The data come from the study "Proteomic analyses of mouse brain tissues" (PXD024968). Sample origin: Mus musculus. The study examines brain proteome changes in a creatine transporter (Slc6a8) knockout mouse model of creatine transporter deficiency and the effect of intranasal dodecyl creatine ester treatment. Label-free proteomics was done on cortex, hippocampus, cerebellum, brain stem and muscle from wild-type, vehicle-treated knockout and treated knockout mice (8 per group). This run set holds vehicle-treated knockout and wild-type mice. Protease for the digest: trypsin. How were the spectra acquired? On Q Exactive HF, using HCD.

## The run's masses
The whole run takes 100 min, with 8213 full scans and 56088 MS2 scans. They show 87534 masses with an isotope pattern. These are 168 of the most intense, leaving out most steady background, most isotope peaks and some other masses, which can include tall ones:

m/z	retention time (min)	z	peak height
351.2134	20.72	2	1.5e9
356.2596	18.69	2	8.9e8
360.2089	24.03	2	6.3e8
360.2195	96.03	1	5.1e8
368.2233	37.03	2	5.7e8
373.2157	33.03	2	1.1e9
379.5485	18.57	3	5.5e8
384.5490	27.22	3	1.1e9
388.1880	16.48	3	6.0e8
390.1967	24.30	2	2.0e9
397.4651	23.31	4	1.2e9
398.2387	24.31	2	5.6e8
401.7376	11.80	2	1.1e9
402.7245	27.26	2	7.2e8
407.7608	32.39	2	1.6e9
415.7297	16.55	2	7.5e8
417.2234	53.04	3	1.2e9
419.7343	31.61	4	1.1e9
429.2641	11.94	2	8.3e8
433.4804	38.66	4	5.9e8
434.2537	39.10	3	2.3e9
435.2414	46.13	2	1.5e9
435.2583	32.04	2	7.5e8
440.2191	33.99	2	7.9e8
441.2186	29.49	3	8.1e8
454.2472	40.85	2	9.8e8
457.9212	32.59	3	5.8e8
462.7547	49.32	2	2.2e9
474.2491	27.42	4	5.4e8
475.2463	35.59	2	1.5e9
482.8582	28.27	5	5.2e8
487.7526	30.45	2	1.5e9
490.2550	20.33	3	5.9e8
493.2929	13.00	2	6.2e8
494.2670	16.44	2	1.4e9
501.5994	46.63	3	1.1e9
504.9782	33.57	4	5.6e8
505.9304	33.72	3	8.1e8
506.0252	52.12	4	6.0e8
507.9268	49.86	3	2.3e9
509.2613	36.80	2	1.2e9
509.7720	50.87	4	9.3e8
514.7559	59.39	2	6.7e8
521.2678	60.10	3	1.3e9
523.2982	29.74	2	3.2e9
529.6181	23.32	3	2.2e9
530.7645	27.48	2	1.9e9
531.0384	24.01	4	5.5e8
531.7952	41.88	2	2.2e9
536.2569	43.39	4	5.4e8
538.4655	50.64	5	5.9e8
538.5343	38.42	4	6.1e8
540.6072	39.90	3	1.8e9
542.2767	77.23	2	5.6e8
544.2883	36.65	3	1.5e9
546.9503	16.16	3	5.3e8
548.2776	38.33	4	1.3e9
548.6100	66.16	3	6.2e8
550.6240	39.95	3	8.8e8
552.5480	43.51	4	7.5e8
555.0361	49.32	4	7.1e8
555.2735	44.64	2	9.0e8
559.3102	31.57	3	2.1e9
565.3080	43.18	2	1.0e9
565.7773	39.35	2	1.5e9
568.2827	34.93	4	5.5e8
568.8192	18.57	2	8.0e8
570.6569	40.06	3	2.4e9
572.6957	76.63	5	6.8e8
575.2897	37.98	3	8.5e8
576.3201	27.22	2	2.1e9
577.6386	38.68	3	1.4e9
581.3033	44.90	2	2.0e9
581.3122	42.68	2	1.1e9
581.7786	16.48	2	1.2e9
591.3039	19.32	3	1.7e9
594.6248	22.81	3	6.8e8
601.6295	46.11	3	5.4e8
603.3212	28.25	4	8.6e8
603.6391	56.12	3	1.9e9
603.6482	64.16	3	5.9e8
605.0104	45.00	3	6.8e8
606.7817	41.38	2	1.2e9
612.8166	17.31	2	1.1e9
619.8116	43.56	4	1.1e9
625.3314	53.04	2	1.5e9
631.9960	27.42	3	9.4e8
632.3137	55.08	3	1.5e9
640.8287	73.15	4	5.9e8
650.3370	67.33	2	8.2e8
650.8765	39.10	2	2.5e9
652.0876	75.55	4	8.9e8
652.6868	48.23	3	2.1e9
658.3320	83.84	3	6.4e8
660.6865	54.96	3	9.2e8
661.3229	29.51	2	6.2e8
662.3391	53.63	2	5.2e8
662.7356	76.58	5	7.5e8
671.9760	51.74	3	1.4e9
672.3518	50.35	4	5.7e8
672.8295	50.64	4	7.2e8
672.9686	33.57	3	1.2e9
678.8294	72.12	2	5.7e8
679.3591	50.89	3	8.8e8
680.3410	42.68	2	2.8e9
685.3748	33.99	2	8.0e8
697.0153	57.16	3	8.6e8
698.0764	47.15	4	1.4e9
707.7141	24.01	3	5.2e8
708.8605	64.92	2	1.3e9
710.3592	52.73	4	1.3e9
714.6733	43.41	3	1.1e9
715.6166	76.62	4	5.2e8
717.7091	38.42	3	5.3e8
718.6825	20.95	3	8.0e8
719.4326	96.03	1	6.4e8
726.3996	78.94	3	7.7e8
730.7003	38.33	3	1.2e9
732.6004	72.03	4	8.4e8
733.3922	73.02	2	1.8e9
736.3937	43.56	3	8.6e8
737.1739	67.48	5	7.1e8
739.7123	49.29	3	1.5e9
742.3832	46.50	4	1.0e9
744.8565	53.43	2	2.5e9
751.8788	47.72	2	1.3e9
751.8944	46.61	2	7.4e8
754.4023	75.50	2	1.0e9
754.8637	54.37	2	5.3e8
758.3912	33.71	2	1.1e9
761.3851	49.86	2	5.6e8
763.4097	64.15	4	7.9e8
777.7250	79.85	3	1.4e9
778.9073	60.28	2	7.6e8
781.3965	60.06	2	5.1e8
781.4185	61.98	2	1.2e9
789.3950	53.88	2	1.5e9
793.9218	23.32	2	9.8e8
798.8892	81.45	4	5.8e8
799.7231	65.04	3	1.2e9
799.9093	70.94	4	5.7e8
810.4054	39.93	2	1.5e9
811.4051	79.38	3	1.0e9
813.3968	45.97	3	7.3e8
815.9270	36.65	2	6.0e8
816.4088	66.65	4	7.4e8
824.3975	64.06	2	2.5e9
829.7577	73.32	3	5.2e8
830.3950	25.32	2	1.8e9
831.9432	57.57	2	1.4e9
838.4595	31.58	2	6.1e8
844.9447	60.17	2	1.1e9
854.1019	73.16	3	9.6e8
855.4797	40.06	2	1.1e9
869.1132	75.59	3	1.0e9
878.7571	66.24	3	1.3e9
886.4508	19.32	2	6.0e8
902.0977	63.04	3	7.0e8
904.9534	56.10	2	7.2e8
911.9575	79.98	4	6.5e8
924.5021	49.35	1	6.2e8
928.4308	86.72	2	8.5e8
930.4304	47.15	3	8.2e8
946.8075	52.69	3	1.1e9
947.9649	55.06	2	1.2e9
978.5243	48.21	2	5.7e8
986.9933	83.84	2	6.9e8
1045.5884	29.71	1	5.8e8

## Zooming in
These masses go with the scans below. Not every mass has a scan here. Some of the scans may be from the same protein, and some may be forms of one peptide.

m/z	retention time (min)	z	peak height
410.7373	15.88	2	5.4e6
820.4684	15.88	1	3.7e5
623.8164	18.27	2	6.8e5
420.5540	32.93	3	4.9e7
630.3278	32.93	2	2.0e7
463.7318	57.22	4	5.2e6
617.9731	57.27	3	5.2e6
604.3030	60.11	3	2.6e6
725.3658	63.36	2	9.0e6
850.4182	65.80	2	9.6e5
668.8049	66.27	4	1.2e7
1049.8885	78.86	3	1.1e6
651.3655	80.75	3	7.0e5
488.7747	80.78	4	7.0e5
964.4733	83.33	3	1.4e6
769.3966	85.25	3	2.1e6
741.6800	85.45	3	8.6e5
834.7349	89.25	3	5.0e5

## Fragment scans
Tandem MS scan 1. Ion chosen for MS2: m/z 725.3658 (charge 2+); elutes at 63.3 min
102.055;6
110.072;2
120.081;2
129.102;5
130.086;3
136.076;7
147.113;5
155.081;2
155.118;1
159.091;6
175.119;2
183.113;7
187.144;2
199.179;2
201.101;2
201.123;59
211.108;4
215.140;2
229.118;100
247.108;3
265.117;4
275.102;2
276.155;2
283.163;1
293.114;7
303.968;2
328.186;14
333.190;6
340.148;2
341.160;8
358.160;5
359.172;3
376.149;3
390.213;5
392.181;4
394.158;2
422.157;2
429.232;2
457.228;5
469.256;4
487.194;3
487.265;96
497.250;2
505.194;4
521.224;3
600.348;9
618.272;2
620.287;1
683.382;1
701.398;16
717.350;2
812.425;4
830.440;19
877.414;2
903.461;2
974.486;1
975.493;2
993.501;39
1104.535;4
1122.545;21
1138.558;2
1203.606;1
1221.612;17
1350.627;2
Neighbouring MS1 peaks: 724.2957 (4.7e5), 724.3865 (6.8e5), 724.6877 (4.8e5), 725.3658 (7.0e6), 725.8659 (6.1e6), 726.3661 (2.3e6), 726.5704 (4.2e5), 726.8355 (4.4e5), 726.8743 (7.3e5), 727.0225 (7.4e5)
Labelled peaks:
102.055: immonium E
129.102: y1-H2O
130.086: y1-NH3
136.076: immonium Y
147.113: y1
155.081: internal PG
159.091: immonium W
187.144: internal TL-CO
201.123: a2
211.108: b2-H2O
215.140: internal TL
229.118: b2
265.117: internal EY-CO
275.102: internal EY-H2O
293.114: internal EY
328.186: b3
333.190: y2
340.148: internal EVE-H2O
341.160: internal PGW
358.160: internal EVE
376.149: internal YET-H2O
390.213: y3
392.181: internal VEY
394.158: internal YET
422.157: internal EYE
429.232: a4
457.228: b4
469.256: y4-H2O
487.265: y4
497.250: y8²⁺
521.224: internal EVEY
600.348: y5
620.287: b5
683.382: y6-H2O
701.398: y6
812.425: y7-H2O
830.440: y7
975.493: y8-H2O
993.501: y8
1104.535: y9-H2O
1122.545: y9
1203.606: y10-H2O
1221.612: y10
Peptide: VEVEYETLPGWK (confidence 99%)

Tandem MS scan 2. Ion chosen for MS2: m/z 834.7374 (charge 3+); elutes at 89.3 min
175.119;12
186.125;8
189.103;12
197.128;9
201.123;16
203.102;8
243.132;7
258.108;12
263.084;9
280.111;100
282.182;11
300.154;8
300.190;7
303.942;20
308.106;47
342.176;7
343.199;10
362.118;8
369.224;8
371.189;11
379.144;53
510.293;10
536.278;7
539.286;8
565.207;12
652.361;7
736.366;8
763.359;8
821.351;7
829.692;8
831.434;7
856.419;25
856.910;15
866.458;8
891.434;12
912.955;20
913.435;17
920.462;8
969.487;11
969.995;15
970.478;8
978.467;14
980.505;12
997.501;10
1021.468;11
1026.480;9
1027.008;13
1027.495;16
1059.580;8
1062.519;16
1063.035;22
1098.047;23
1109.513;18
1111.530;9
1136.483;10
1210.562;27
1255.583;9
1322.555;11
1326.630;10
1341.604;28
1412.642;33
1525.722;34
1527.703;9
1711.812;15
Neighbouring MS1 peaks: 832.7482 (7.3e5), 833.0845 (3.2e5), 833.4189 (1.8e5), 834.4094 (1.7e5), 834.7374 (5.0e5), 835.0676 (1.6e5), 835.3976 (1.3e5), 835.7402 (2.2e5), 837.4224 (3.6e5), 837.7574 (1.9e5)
Labelled peaks:
201.123: internal IS
258.108: internal AAD
280.111: a2
282.182: internal ISV-H2O
300.154: internal ADI
300.190: internal ISV
308.106: b2
379.144: b3
565.207: b5
763.359: y13²⁺
856.419: y15²⁺
891.434: y7
912.955: y16²⁺
969.487: y17²⁺
969.995: y17²⁺ isotope
978.467: y8
1027.008: y18²⁺
1062.519: y19²⁺
1098.047: y20²⁺
1109.513: y9
1210.562: y10
1341.604: y11
1412.642: y12
1525.722: y13
1711.812: y15
Peptide: C[Carbamidomethyl]FAADIISVLAMTMSGEREC[Carbamidomethyl]LK (confidence 90%)

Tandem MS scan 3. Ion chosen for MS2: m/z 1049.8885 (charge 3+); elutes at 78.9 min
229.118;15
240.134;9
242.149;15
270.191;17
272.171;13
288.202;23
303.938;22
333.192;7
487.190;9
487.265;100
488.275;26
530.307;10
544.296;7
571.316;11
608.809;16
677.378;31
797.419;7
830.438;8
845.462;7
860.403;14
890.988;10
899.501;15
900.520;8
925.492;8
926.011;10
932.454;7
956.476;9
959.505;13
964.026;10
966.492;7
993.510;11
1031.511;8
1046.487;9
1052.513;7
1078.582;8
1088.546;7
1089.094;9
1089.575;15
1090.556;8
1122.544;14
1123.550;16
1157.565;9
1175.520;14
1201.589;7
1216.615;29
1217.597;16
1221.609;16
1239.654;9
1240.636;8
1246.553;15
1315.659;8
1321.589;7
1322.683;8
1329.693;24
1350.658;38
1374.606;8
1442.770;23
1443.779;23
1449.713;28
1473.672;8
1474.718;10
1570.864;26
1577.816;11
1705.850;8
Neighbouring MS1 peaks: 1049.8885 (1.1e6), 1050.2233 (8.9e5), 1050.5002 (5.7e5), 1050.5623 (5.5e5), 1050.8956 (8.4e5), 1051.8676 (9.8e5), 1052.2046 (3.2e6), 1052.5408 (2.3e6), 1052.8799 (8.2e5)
Compared with scan 1, the neutral mass is about 1697.93 Da heavier. Recurring here: that scan's y2, y4, y7, y8, y9 and y10.
Labelled peaks:
229.118: internal VE
242.149: internal LQ
270.191: b2
333.192: y2
487.265: y4
530.307: b4
608.809: b10²⁺
677.378: b5
830.438: y7
845.462: b7
890.988: b15-NH3²⁺
899.501: b15²⁺
959.505: b8
964.026: b16²⁺
993.510: y8
1122.544: y9
1123.550: y9 isotope
1216.615: b10
1221.609: y10
1322.683: b22-NH3²⁺
1329.693: b11
1350.658: y11
1442.770: b12
1443.779: b12 isotope
1449.713: y12
1577.816: y13
1705.850: y14
Peptide: RIPYFPANQEILQKVEVEYETLPGWK (confidence 99%)

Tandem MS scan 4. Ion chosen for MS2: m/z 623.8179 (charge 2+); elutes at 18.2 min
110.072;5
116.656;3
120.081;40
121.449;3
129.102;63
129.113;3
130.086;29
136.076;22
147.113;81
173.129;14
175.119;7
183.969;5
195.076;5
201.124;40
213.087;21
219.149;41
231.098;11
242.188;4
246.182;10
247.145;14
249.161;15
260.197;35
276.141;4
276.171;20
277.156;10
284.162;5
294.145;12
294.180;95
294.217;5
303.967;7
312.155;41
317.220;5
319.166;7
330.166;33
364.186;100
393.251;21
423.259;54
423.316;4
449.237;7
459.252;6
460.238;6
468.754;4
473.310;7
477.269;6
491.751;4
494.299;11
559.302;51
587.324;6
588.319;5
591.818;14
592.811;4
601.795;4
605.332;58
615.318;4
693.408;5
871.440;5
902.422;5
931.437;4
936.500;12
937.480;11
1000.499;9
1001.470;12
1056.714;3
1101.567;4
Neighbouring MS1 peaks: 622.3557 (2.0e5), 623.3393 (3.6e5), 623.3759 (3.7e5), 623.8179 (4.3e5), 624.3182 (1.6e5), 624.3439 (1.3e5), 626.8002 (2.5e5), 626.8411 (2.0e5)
Labelled peaks:
110.072: immonium H
120.081: immonium F
129.102: y1-H2O
130.086: y1-NH3
147.113: y1
219.149: a2
246.182: y2
247.145: b2
317.220: y3
473.310: y5
591.818: prec-CH4SO²⁺
693.408: y7-CH4SO
871.440: y8
1000.499: y9
Peptide: FVENHM[Oxidation]GVAVK (confidence 99%)

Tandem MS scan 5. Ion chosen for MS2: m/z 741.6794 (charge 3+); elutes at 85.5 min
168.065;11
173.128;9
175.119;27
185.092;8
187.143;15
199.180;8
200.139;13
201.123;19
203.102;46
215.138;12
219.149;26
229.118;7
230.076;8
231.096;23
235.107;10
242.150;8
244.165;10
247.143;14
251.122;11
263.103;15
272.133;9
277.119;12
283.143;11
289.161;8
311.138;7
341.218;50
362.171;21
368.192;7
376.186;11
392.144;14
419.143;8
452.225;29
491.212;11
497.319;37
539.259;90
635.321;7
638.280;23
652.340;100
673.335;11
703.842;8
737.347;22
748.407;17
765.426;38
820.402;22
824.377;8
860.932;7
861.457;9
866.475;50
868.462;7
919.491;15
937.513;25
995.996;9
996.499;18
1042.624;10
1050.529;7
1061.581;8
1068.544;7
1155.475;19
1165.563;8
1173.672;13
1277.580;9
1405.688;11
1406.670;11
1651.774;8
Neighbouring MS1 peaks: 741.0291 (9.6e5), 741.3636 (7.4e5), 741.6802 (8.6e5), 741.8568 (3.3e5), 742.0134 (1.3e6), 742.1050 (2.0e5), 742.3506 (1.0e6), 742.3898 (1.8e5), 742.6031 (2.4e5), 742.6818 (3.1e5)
Labelled peaks:
173.128: internal LS-CO
175.119: y1
187.143: internal TL-CO
201.123: internal LS
215.138: internal TL
219.149: a2
229.118: internal EV
235.107: internal FD-CO
247.143: b2
263.103: internal FD
272.133: y2-NH3
277.119: internal FE
289.161: y2
362.171: b3
376.186: internal FEV
392.144: internal DFE
419.143: internal SSED
452.225: y3
491.212: internal DFEV
539.259: y4
635.321: y5-NH3
638.280: b5
652.340: y5
737.347: b6
748.407: y6-NH3
765.426: y6
824.377: b7
866.475: y7
919.491: y8-H2O
937.513: y8
1050.529: y9-H2O
1068.544: y9
1155.475: b10
1165.563: y10-H2O
Peptide: VFDFEVSSEDMATLLSYNR (confidence 99%)
Apparently also in the isolation window: TEGGATVTVKDDQVFSMNPPK [z=3] - b2 231.096, y2 244.165, y3 341.218, y6 673.335, y7 820.402, y11 1277.580

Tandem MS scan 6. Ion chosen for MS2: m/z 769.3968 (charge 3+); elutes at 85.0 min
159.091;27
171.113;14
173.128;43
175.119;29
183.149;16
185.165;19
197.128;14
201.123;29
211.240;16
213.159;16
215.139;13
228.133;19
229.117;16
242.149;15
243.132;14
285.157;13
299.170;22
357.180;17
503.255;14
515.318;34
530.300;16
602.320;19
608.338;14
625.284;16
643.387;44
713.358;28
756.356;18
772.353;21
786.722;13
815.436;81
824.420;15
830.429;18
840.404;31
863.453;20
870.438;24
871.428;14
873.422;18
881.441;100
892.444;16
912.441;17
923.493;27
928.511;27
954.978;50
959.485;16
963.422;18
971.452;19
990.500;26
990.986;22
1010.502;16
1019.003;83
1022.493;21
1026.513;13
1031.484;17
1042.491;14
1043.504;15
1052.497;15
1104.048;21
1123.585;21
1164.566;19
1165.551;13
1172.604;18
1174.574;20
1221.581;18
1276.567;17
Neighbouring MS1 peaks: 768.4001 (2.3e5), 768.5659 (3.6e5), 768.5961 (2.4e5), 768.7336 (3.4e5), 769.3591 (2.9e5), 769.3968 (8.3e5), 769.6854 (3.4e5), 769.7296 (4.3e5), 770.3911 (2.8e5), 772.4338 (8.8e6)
Labelled peaks:
175.119: y1
228.133: internal GIG
242.149: internal IGA
299.170: internal GIGA
530.300: y4
643.387: y5
815.436: y7
881.441: y15²⁺
928.511: y8
954.978: y16²⁺
990.500: y17²⁺
1010.502: y18-NH3²⁺
1019.003: y18²⁺
1022.493: b10
1104.048: y20²⁺
Peptide: VGIGAFPTEQINEIGDLLQNR plus a sodium ion in place of a proton (+21.982 Da), site not determined (confidence 90%)

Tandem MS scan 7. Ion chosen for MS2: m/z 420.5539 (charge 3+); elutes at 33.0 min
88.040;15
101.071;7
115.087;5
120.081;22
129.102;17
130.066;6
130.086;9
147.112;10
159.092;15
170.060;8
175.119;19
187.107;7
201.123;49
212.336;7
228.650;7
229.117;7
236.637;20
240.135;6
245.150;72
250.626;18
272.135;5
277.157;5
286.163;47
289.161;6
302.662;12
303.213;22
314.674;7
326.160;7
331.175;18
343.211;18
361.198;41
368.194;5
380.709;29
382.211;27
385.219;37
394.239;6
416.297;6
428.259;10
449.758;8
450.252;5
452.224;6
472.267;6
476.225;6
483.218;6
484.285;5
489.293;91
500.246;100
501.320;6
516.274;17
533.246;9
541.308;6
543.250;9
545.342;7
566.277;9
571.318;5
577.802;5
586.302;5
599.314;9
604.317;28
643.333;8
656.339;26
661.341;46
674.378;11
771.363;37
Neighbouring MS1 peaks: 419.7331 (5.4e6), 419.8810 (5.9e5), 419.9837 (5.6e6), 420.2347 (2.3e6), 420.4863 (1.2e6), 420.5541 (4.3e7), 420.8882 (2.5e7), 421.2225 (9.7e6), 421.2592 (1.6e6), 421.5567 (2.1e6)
Labelled peaks:
88.040: a1
129.102: y1-H2O
130.086: y1-NH3
147.112: y1
159.092: immonium W
201.123: a2
229.117: b2
236.637: y3-NH3²⁺
245.150: y3²⁺
250.626: b4²⁺
272.135: internal RD
302.662: y4²⁺
303.213: y2
331.175: y5²⁺
368.194: b3-NH3
380.709: y6²⁺
382.211: y9³⁺
385.219: b3
472.267: y3-NH3
483.218: b4-NH3
484.285: internal LRDV
489.293: y3
500.246: b4
516.274: y8²⁺
571.318: a5
586.302: y4-H2O
599.314: b5
604.317: y4
643.333: y5-H2O
656.339: b6
661.341: y5
771.363: b7
Peptide: DLRDVGDWRK (confidence 99%)

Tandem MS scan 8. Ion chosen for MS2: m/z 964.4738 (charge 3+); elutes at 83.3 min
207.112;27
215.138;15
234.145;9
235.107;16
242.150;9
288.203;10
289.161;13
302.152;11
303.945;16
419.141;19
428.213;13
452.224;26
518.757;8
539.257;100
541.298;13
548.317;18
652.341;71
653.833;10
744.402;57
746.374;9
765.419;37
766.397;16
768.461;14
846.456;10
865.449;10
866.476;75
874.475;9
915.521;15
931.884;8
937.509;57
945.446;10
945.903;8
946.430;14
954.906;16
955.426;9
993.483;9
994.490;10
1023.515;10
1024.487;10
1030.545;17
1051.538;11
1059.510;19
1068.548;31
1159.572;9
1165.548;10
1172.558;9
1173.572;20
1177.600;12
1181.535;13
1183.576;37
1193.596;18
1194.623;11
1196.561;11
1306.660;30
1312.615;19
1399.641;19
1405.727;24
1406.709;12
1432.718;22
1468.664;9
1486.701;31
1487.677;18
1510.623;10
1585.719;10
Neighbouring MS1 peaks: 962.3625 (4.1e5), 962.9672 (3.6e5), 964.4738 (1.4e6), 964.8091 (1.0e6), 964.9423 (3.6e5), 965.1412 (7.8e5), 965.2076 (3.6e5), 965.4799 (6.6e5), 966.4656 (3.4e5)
Compared with scan 5, this peptide measures about 668.38 Da heavier. Shared peaks include scan 5's y2, y3, y4, y5, y6, y7, y8 and y9. Moved by the same mass: that scan's b2 to 915.521 (b8 here), b3 to 1030.545 (b9 here), b5 to 1306.660 (b11 here), b6 to 1405.727 (b12 here).
Labelled peaks:
215.138: internal TL
289.161: y2
419.141: internal SSED
428.213: b4
452.224: y3
539.257: y4
541.298: b5
652.341: y5
653.833: b11²⁺
765.419: y6
768.461: b7
866.476: y7
915.521: b8
937.509: y8
1030.545: b9
1068.548: y9
1165.548: y10-H2O
1183.576: y10
1306.660: b11
1312.615: y11
1399.641: y12
1405.727: b12
1468.664: y13-H2O
1486.701: y13
Peptide: IAENLKVFDFEVSSEDMATLLSYNR (confidence 99%)

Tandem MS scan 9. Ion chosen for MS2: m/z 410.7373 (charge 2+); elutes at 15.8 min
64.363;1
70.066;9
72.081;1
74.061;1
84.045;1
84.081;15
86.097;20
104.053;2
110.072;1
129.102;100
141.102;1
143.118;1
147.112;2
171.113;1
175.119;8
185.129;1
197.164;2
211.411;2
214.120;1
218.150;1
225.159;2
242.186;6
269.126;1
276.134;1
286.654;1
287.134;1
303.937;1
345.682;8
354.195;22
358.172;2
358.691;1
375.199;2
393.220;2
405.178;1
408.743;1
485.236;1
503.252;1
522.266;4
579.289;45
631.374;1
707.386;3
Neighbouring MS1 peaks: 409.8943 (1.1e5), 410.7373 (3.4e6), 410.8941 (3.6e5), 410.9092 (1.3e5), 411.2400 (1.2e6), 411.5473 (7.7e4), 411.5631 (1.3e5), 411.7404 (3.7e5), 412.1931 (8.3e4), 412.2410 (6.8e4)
Labelled peaks:
84.045: immonium E-H2O
84.081: immonium K-NH3
86.097: immonium L/I
175.119: y1
225.159: b2-NH3
242.186: b2
276.134: internal GFA
287.134: y2-NH3
345.682: y6-NH3²⁺
354.195: y6²⁺
358.172: y3-NH3
375.199: y3
405.178: internal GFAE
522.266: y4
579.289: y5
707.386: y6
Peptide: LKGFAER (confidence 99%)

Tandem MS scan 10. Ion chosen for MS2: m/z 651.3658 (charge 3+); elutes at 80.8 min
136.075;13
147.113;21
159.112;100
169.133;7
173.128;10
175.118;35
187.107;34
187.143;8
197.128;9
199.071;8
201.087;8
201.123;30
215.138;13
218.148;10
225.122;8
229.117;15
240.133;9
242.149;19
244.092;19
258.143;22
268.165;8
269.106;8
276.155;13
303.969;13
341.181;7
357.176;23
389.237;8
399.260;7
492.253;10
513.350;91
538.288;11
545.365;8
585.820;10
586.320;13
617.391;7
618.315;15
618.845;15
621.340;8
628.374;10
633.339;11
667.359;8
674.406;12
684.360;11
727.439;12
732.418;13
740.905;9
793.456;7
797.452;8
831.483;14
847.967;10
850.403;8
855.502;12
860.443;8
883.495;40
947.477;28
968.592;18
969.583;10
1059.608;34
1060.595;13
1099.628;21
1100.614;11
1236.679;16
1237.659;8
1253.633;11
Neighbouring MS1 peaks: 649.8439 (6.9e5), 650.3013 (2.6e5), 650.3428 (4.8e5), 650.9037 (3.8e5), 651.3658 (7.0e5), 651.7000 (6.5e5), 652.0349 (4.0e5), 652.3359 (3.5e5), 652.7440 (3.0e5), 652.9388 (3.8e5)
Labelled peaks:
159.112: a2
175.118: y1
187.107: b2
187.143: internal TL-CO
197.128: internal TL-H2O
215.138: internal TL
240.133: b3-H2O
242.149: internal LQ
258.143: b3
269.106: internal MH
341.181: b4-H2O
399.260: internal ATLL
513.350: y4
618.845: y10²⁺
628.374: y5
684.360: y11²⁺
727.439: y6
740.905: y12²⁺
797.452: y13²⁺
847.967: y14²⁺
855.502: y7
883.495: y15²⁺
968.592: y8
1099.628: y9
1236.679: y10
Peptide: SVATLLMHMLQVDPLKR (confidence 99%)

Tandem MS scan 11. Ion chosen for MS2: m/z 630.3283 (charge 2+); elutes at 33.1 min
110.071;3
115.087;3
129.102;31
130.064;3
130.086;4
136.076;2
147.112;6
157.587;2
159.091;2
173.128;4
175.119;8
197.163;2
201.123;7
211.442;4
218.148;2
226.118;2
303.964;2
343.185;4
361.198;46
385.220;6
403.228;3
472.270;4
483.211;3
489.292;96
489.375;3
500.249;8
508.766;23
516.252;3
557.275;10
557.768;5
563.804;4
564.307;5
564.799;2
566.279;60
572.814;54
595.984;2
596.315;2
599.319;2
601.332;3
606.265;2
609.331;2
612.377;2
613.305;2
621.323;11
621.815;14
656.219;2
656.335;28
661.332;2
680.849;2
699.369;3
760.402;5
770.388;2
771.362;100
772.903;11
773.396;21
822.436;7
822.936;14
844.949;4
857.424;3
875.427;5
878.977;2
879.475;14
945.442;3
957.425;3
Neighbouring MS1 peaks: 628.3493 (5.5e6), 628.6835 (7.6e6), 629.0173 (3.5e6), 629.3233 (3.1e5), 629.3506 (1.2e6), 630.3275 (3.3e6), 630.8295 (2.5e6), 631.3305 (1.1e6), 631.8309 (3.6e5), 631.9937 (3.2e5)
The same neutral mass as scan 7, at another charge and at about the same time. Shared peaks include scan 7's b3, b4, b5, b6, b7, y1, y3 and y5.
Labelled peaks:
129.102: y1-H2O
130.086: y1-NH3
147.112: y1
159.091: immonium W
201.123: a2
343.185: internal WR
385.220: b3
472.270: y3-NH3
483.211: b4-NH3
489.292: y3
500.249: b4
557.275: b9²⁺
563.804: y9-H2O²⁺
564.307: y9-NH3²⁺
572.814: y9²⁺
599.319: b5
621.323: prec-H2O²⁺
621.815: prec-NH3²⁺
656.335: b6
661.332: y5
760.402: y6
771.362: b7
857.424: y7-H2O
875.427: y7
957.425: b8
Peptide: DLRDVGDWRK (confidence 99%)

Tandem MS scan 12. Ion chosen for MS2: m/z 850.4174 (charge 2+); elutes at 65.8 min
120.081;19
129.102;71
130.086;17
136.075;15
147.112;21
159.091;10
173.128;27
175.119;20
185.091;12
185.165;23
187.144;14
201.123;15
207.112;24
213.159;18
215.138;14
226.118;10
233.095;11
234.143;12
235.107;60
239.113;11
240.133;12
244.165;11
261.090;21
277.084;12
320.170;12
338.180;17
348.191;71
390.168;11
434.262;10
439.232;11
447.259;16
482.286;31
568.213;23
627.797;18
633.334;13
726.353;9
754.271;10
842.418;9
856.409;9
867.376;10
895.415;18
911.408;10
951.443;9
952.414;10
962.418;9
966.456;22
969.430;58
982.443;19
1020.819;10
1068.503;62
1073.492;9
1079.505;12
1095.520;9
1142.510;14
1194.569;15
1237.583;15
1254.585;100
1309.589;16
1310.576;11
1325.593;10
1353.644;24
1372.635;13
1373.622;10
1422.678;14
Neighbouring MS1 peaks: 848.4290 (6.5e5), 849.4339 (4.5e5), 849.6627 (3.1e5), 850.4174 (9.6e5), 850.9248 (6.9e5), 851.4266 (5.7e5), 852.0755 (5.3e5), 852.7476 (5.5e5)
Labelled peaks: nothing assigned
Peptide: no reliable match

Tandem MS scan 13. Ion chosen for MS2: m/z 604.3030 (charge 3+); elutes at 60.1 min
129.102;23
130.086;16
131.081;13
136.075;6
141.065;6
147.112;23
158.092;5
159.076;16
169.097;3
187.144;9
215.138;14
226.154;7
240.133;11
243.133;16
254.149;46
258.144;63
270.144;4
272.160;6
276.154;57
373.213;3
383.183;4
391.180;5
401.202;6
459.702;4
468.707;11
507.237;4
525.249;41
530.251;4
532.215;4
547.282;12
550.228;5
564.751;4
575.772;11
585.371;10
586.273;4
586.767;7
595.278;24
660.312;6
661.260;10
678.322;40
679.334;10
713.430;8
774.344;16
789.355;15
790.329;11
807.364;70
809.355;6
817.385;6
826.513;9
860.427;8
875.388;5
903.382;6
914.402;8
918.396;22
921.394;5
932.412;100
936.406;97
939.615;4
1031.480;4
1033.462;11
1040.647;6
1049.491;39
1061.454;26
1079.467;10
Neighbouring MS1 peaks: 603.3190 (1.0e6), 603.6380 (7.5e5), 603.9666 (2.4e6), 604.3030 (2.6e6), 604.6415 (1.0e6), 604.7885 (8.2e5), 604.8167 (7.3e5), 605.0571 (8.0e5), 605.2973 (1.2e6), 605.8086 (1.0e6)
Labelled peaks:
129.102: y1-H2O
130.086: y1-NH3
147.112: y1
169.097: b2
258.144: y2-H2O
276.154: y2
391.180: y3
459.702: y7-H2O²⁺
468.707: y7²⁺
532.215: internal MRED
789.355: y6-H2O
807.364: y6
918.396: y7-H2O
936.406: y7
Peptide: APNHLSVREMREDEK (confidence 35%); or QPC[Carbamidomethyl]VPPPC[Carbamidomethyl]LQKTQEK selected as M+1 (confidence 10%); or something unlisted (confidence 55%)

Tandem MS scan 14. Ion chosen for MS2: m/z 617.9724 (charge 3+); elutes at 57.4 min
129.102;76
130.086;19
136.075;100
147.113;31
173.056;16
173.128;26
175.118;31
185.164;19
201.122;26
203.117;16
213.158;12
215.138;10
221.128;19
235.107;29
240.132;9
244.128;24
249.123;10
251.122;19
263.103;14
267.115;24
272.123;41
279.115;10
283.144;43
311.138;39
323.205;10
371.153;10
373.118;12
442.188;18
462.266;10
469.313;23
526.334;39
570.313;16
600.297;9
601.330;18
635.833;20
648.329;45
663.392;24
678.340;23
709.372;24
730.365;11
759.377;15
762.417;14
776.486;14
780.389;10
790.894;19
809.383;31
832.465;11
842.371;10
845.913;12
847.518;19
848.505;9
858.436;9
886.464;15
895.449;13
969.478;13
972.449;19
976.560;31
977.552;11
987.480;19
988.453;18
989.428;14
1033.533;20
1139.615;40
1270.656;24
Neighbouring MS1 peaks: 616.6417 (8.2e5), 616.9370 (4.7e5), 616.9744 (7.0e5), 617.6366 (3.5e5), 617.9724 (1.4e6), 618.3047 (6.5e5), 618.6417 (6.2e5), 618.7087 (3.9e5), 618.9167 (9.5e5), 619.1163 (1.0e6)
Labelled peaks:
129.102: y1-H2O
130.086: y1-NH3
136.075: immonium Y
147.113: y1
173.056: b2
244.128: a3
272.123: b3
323.205: internal PPK
469.313: y4
526.334: y5
570.313: y10²⁺
635.833: y11²⁺
663.392: y6
709.372: y12²⁺
776.486: y7
790.894: y13²⁺
847.518: y8
976.560: y9
1139.615: y10
1270.656: y11
Peptide: DGVYFMYEALHGPPKK (confidence 99%)

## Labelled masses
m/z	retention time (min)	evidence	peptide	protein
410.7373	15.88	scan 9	LKGFAER	Adss1 (or a close relative)
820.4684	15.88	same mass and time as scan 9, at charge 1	LKGFAER	Adss1 (or a close relative)
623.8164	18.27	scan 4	FVENHM[Oxidation]GVAVK	Adss1
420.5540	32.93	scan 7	DLRDVGDWRK	Tnni2
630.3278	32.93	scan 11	DLRDVGDWRK	Tnni2
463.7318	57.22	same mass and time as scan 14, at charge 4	DGVYFMYEALHGPPKK	Adss1
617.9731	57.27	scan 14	DGVYFMYEALHGPPKK	Adss1
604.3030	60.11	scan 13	APNHLSVREMREDEK (only a guess)	-
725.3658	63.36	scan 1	VEVEYETLPGWK	Adss1
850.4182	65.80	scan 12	unassigned	-
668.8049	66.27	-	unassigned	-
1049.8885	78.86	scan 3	RIPYFPANQEILQKVEVEYETLPGWK	Adss1
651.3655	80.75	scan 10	SVATLLMHMLQVDPLKR	Prkaa2
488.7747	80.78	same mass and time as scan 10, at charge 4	SVATLLMHMLQVDPLKR	Prkaa2
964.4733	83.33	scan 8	IAENLKVFDFEVSSEDMATLLSYNR	Akr1b1
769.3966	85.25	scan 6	VGIGAFPTEQINEIGDLLQNR with a sodium ion in place of a proton (+21.982 Da) (unlocalised)	Adss1
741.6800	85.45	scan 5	VFDFEVSSEDMATLLSYNR	Akr1b1
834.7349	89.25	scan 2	C[Carbamidomethyl]FAADIISVLAMTMSGEREC[Carbamidomethyl]LK	Psmd2

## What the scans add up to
- Scans 1, 3, 4, 6, 9 and 14: 6 peptides of Adenylosuccinate synthetase isozyme 1 (Adss1, P28650). These scans cover residues 221-227, 234-249, 305-325, 385-410 and 432-442 of its 457 residues. 1 of the peptides could also come from a close relative.
- Scans 5 and 8: 2 peptides of Aldo-keto reductase family 1 member B1 (Akr1b1, P45376). These scans cover residues 270-294 of its 316 residues.